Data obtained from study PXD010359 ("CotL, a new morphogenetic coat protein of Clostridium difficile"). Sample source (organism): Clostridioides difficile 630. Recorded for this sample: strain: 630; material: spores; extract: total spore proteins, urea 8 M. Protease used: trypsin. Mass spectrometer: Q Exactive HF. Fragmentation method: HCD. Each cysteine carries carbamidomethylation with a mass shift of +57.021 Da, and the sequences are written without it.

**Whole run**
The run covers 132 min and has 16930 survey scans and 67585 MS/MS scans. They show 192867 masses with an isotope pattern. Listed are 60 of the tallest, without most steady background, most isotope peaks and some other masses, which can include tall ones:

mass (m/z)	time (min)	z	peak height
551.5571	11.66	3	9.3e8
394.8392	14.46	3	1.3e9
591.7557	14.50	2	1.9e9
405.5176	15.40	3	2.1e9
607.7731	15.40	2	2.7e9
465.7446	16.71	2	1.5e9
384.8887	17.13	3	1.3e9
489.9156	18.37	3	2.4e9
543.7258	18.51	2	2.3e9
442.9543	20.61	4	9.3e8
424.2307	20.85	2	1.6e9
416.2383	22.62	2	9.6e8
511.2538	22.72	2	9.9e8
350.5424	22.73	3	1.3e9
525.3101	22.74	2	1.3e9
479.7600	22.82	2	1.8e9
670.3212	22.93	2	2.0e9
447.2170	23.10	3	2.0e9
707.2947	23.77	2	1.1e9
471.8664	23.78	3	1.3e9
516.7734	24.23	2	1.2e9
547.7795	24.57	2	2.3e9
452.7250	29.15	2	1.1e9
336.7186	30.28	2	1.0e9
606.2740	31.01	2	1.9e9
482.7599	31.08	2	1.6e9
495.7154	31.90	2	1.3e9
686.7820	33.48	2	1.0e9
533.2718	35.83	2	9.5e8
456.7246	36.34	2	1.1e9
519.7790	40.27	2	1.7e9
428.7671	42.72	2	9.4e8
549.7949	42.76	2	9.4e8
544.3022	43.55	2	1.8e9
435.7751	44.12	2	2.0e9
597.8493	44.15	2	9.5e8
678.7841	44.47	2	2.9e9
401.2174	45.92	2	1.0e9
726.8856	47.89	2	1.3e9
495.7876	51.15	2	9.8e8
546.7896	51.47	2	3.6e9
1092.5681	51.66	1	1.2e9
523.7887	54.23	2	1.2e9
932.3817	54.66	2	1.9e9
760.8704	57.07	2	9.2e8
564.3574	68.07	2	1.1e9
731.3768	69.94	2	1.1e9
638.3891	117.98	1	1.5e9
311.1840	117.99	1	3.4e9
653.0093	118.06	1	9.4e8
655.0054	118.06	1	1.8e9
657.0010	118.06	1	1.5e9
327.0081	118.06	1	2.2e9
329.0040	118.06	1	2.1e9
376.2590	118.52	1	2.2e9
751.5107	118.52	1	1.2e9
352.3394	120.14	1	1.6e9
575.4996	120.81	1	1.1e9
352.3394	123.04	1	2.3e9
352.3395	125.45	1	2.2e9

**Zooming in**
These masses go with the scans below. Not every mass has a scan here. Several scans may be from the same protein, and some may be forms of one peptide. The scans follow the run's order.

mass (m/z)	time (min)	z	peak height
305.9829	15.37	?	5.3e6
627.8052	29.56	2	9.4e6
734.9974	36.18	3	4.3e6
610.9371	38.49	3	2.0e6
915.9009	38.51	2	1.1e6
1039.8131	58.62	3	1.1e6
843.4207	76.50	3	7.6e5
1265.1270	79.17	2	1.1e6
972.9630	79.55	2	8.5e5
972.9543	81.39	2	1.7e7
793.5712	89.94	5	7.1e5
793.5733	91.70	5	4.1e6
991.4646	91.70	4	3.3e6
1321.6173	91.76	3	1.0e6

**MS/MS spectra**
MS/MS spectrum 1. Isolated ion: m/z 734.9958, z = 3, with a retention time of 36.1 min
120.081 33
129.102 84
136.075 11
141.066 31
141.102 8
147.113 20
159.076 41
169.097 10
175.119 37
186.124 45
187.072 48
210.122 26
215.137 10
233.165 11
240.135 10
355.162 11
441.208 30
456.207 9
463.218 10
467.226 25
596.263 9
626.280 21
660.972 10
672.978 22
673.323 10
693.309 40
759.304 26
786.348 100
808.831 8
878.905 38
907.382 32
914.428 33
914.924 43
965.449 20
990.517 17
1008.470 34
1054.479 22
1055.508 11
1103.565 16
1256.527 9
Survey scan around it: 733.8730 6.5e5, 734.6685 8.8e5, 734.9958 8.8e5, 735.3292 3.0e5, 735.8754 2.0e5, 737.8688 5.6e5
Explained peaks: 147.113 (y1), 463.218 (y4), 626.280 (y5), 907.382 (y8), 1054.479 (y9), 1256.527 (y11), 759.304 (y13 2+), 808.831 (y14 2+), 129.102 (y1-H2O), 355.162 (b3-H2O), 456.207 (b4-H2O), 120.081 (F immonium), 136.075 (Y immonium)
Best hit: EDKTLVTCDSFGSHYSNDK - good
Protein: Oxidoreductase (CD630_16230, Q186H7)

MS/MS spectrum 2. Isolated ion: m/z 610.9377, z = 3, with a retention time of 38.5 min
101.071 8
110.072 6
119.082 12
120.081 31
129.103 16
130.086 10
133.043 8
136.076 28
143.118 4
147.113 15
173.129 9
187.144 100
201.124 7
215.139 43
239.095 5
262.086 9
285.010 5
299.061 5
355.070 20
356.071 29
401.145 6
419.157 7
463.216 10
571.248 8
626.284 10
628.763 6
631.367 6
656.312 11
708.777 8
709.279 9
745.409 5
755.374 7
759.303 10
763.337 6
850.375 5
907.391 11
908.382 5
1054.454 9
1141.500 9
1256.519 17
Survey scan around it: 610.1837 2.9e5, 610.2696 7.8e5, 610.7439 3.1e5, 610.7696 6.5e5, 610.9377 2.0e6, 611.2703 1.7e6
Relative to scan 1, this peptide measures about 372.17 Da lighter. The peaks in common include that scan's y1, y4, y5, y8, y11 and y13 2+.
Explained peaks: 147.113 (y1), 463.216 (y4), 626.284 (y5), 763.337 (y6), 850.375 (y7), 907.391 (y8), 1054.454 (y9), 1141.500 (y10), 571.248 (y10 2+), 1256.519 (y11), 628.763 (y11 2+), 708.777 (y12 2+), 759.303 (y13 2+), 215.139 (b2), 129.103 (y1-H2O), 130.086 (y1-NH3), 187.144 (a2), 173.129 (internal VT-CO), 201.124 (internal VT), 262.086 (internal TC), 110.072 (H immonium), 120.081 (F immonium), 133.043 (C(cam) immonium), 136.076 (Y immonium), 709.279 (y12 2+ M+1)
Best hit: TLVTCDSFGSHYSNDK - firm
Protein: Oxidoreductase (CD630_16230, Q186H7)

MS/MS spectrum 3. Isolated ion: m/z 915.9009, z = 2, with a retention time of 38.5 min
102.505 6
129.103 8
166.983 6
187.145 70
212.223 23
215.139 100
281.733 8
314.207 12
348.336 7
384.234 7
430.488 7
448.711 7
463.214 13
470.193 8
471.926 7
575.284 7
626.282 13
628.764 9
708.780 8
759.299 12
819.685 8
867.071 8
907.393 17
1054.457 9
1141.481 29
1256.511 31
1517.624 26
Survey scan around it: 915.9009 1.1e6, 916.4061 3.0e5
Same neutral mass as scan 2, in a different charge state and at about the same time. Shared peaks include that scan's y5, y8, y9, y10, y11, y11 2+, y12 2+ and y13 2+.
Explained peaks: 463.214 (y4), 626.282 (y5), 907.393 (y8), 1054.457 (y9), 1141.481 (y10), 1256.511 (y11), 628.764 (y11 2+), 708.780 (y12 2+), 1517.624 (y13), 759.299 (y13 2+), 215.139 (b2), 314.207 (b3), 575.284 (b5), 129.103 (y1-H2O), 187.145 (a2)
Best hit: TLVTCDSFGSHYSNDK - firm
Protein: Oxidoreductase (CD630_16230, Q186H7)

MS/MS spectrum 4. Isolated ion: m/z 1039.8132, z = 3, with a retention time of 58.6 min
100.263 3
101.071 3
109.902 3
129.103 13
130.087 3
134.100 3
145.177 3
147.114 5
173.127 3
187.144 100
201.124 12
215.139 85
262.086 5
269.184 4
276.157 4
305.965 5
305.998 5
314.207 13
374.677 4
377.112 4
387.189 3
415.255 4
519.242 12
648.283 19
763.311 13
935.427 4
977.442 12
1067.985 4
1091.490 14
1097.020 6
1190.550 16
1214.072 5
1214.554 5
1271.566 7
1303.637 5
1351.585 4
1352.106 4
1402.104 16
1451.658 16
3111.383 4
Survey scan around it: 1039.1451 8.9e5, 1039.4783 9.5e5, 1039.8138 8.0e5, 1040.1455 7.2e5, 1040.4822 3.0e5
Explained peaks: 147.114 (y1), 276.157 (y2), 519.242 (y4), 648.283 (y5), 763.311 (y6), 977.442 (y8), 1091.490 (y9), 1190.550 (y10), 1303.637 (y11), 1271.566 (y22 2+), 1351.585 (y23 2+), 1402.104 (y24 2+), 1451.658 (y25 2+), 215.139 (b2), 314.207 (b3), 415.255 (b4), 129.103 (y1-H2O), 130.087 (y1-NH3), 387.189 (y3-H2O), 187.144 (a2), 173.127 (internal VT-CO), 201.124 (internal VT), 262.086 (internal TC), 377.112 (internal TCD)
Best hit: TLVTCDSFGSHYSN[Deamidated]DKIVNTLDENEEK as its M+1 isotope - good
Protein: Oxidoreductase (CD630_16230, Q186H7)

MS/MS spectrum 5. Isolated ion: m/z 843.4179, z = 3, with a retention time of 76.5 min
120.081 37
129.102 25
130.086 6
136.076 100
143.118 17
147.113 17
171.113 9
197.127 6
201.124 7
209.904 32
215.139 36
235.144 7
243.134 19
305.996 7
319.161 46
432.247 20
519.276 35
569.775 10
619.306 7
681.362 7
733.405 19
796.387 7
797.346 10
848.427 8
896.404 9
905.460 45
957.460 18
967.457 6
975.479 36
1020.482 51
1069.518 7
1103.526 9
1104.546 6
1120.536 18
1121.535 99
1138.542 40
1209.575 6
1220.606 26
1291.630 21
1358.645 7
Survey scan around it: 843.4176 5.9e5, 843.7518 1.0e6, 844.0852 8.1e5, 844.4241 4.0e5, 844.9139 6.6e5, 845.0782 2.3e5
Explained peaks: 147.113 (y1), 319.161 (y3), 432.247 (y4), 519.276 (y5), 733.405 (y7), 848.427 (y8), 905.460 (y9), 1020.482 (y10), 1121.535 (y11), 1220.606 (y12), 1291.630 (y13), 243.134 (b2), 975.479 (b8), 1138.542 (b9), 569.775 (b9 2+), 619.306 (b10 2+), 129.102 (y1-H2O), 130.086 (y1-NH3), 1103.526 (y11-H2O), 681.362 (b6-H2O), 957.460 (b8-H2O), 1120.536 (b9-H2O), 215.139 (a2), 143.118 (internal VA-CO), 171.113 (internal VA), 201.124 (internal VT), 120.081 (F immonium), 136.076 (Y immonium)
Best hit: EIVNKDFEYVAVTDGDTLSIGDK - firm
Protein: Oxidoreductase (CD630_16230, Q186H7)

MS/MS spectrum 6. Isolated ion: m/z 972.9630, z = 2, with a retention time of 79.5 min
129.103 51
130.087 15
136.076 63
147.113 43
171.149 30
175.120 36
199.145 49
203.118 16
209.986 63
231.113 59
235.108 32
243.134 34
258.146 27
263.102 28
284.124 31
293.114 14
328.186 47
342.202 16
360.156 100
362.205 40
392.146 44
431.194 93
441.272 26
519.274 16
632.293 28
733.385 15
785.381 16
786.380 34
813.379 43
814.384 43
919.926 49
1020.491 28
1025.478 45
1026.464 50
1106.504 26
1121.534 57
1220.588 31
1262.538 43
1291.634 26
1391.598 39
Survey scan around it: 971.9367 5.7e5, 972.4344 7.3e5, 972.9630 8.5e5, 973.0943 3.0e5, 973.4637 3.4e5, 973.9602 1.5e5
Compared with scan 5, this peptide measures about 583.32 Da lighter. Shared peaks include that scan's y1, y5, y10, y11, y12 and y13.
Explained peaks: 147.113 (y1), 519.274 (y5), 1020.491 (y10), 1121.534 (y11), 1220.588 (y12), 1291.634 (y13), 263.102 (b2), 392.146 (b3), 129.103 (y1-H2O), 130.087 (y1-NH3), 235.108 (a2), 258.146 (internal SIG), 136.076 (Y immonium)
Best hit: DFEYVAVTDGDTLSIGDK - good
Protein: Oxidoreductase (CD630_16230, Q186H7)

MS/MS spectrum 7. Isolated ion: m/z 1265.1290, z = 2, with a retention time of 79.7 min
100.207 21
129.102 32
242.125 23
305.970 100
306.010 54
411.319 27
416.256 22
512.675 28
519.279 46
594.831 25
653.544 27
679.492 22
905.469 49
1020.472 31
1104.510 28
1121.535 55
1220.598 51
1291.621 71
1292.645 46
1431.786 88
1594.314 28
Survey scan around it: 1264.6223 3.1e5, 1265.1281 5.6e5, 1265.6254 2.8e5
Explained peaks: 519.279 (y5), 905.469 (y9), 1020.472 (y10), 1121.535 (y11), 1220.598 (y12), 1291.621 (y13), 129.102 (y1-H2O), 1104.510 (y11-NH3)
Best hit: EIVNKDFEYVAVTDGDTLSIGDK as its M+1 isotope - good
Protein: Oxidoreductase (CD630_16230, Q186H7)

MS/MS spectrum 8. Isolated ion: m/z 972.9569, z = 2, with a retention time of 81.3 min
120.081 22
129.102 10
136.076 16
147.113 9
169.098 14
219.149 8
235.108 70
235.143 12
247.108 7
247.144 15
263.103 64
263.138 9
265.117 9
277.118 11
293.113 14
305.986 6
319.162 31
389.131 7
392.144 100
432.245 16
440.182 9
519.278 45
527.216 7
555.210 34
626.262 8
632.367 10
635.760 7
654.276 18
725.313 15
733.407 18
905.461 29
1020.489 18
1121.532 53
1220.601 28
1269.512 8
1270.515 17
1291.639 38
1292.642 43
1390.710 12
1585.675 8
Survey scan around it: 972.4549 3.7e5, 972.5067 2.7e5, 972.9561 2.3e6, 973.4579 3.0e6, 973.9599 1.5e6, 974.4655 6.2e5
Same precursor as scan 6, but 2 min later. Recurring here: scan 6's b2, b3, y1, y5, y10, y11, y12 and y13.
Explained peaks: 147.113 (y1), 319.162 (y3), 432.245 (y4), 519.278 (y5), 632.367 (y6), 733.407 (y7), 905.461 (y9), 1020.489 (y10), 1121.532 (y11), 1220.601 (y12), 1291.639 (y13), 1390.710 (y14), 263.103 (b2), 392.144 (b3), 555.210 (b4), 654.276 (b5), 725.313 (b6), 129.102 (y1-H2O), 235.108 (a2), 527.216 (a4), 235.143 (internal YV-CO), 263.138 (internal YV), 265.117 (internal EY-CO), 277.118 (internal FE), 293.113 (internal EY), 389.131 (internal TDGD), 440.182 (internal FEY), 120.081 (F immonium), 136.076 (Y immonium), 1292.642 (y13 M+1)
Best hit: DFEYVAVTDGDTLSIGDK - firm
Protein: Oxidoreductase (CD630_16230, Q186H7)

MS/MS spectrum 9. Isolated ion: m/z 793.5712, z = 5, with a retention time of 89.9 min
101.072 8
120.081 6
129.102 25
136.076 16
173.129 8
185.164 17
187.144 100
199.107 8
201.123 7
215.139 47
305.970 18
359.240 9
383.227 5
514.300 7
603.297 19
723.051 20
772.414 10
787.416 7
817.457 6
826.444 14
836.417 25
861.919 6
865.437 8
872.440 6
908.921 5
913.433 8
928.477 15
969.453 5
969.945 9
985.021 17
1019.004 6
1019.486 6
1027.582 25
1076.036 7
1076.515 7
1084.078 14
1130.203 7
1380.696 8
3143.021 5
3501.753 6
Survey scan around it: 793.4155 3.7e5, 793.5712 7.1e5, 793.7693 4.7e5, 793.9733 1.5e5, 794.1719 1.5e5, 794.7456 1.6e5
Explained peaks: 359.240 (y3), 865.437 (y7), 969.945 (y16 2+), 1019.486 (y17 2+), 1076.036 (y18 2+), 1130.203 (y29 3+), 215.139 (b2), 187.144 (a2), 120.081 (F immonium), 136.076 (Y immonium)
Best hit: TLVTCDSFGSHYSNDKIVNTLDEDEEKDYLDALR as its M+1 isotope - tentative
Protein: Oxidoreductase (CD630_16230, Q186H7) (or a close relative), if the peptide is right

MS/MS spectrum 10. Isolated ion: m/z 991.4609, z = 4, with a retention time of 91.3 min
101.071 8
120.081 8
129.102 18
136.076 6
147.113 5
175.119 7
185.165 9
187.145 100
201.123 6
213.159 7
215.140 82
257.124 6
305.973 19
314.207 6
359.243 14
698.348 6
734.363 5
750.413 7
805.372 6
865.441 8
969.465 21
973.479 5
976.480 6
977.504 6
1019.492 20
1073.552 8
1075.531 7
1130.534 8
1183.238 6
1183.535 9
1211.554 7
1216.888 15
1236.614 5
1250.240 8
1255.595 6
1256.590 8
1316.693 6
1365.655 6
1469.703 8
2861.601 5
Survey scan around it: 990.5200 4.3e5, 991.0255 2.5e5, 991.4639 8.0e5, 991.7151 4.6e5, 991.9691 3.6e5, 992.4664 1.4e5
Explained peaks: 175.119 (y1), 359.243 (y3), 750.413 (y6), 865.441 (y7), 1365.655 (y11), 805.372 (y13 2+), 969.465 (y16 2+), 1075.531 (y18 2+), 1183.535 (y30 3+), 1250.240 (y32 3+), 215.140 (b2), 314.207 (b3), 187.145 (a2), 185.165 (internal LV-CO), 201.123 (internal VT), 213.159 (internal LV), 120.081 (F immonium), 136.076 (Y immonium)
Best hit: TLVTCDSFGSHYSN[Deamidated]DKIVNTLDENEEKDYLDALR - tentative or TLVTCDSFGSHYSNDKIVNTLDENEEKDYLDALR as its M+1 isotope - speculative or TLVTCDSFGSHYSNDKIVNTLDEDEEKDYLDALR - speculative or TLVTCDSFGSHYSNDKIVN[Deamidated]TLDENEEKDYLDALR - speculative
Protein: Oxidoreductase (CD630_16230, Q186H7), if the peptide is right

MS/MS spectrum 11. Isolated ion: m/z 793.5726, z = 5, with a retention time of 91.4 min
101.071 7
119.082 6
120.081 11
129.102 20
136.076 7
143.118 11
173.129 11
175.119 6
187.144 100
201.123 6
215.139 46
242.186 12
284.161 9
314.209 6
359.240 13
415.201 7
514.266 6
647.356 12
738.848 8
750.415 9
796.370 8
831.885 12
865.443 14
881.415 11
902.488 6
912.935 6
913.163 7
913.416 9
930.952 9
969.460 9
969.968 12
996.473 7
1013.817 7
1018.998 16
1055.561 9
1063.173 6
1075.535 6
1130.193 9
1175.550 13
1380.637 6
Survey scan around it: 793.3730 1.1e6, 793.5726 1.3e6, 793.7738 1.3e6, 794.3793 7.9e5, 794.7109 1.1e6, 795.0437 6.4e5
Explained peaks: 175.119 (y1), 359.240 (y3), 750.415 (y6), 865.443 (y7), 969.460 (y16 2+), 1018.998 (y17 2+), 1075.535 (y18 2+), 215.139 (b2), 314.209 (b3), 738.848 (y12-H2O 2+), 796.370 (y13-H2O 2+), 187.144 (a2), 173.129 (internal VT-CO), 201.123 (internal VT), 242.186 (internal KI), 120.081 (F immonium), 136.076 (Y immonium), 969.968 (y16 2+ M+1)
Best hit: TLVTCDSFGSHYSNDKIVNTLDENEEKDYLDALR as its M+2 isotope - tentative or TLVTCDSFGSHYSN[Deamidated]DKIVNTLDENEEKDYLDALR as its M+1 isotope - speculative
Protein: Oxidoreductase (CD630_16230, Q186H7)

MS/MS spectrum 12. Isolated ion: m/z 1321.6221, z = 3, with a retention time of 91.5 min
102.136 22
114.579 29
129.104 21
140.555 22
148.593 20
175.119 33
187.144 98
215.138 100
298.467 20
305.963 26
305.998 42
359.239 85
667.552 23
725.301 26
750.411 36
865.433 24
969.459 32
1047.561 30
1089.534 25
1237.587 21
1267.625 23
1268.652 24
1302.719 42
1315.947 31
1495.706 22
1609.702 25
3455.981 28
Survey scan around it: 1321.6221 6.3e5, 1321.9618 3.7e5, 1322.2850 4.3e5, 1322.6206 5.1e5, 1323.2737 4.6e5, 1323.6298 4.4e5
Explained peaks: 175.119 (y1), 359.239 (y3), 750.411 (y6), 865.433 (y7), 1495.706 (y12), 215.138 (b2), 187.144 (a2), 1315.947 (prec-NH3 3+)
Best hit: TLVTCDSFGSHYSNDKIVNTLDEDEEKDYLDALR - tentative or TLVTCDSFGSHYSNDKIVNTLDENEEKDYLDALR as its M+1 isotope - speculative
Protein: Oxidoreductase (CD630_16230, Q186H7) (or a close relative), if the peptide is right

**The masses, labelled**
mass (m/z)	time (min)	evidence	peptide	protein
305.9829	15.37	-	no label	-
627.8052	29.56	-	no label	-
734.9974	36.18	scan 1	EDKTLVTCDSFGSHYSNDK	Oxidoreductase (Q186H7)
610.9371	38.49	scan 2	TLVTCDSFGSHYSNDK	Oxidoreductase (Q186H7)
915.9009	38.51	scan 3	TLVTCDSFGSHYSNDK	Oxidoreductase (Q186H7)
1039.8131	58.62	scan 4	TLVTCDSFGSHYSN[Deamidated]DKIVNTLDENEEK as its M+1 isotope	Oxidoreductase (Q186H7)
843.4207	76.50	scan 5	EIVNKDFEYVAVTDGDTLSIGDK	Oxidoreductase (Q186H7)
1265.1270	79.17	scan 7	EIVNKDFEYVAVTDGDTLSIGDK as its M+1 isotope	Oxidoreductase (Q186H7)
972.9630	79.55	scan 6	DFEYVAVTDGDTLSIGDK	Oxidoreductase (Q186H7)
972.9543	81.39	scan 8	DFEYVAVTDGDTLSIGDK	Oxidoreductase (Q186H7)
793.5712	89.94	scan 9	TLVTCDSFGSHYSNDKIVNTLDEDEEKDYLDALR as its M+1 isotope (uncertain)	Oxidoreductase (Q186H7) (or a close relative), if the peptide is right
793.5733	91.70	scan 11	TLVTCDSFGSHYSNDKIVNTLDENEEKDYLDALR as its M+2 isotope (uncertain)	Oxidoreductase (Q186H7)
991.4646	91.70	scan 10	TLVTCDSFGSHYSN[Deamidated]DKIVNTLDENEEKDYLDALR (uncertain)	Oxidoreductase (Q186H7), if the peptide is right
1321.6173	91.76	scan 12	TLVTCDSFGSHYSNDKIVNTLDEDEEKDYLDALR (only a guess)	Oxidoreductase (Q186H7) (or a close relative), if the peptide is right

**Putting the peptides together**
- Scans 1, 2, 3, 4, 5, 6, 7, 8 and 11: 6 peptides of Oxidoreductase (CD630_16230, Q186H7). These scans cover residues 116-138 and 160-196 of its 843 residues. Scans 9, 10 and 12 may belong here too.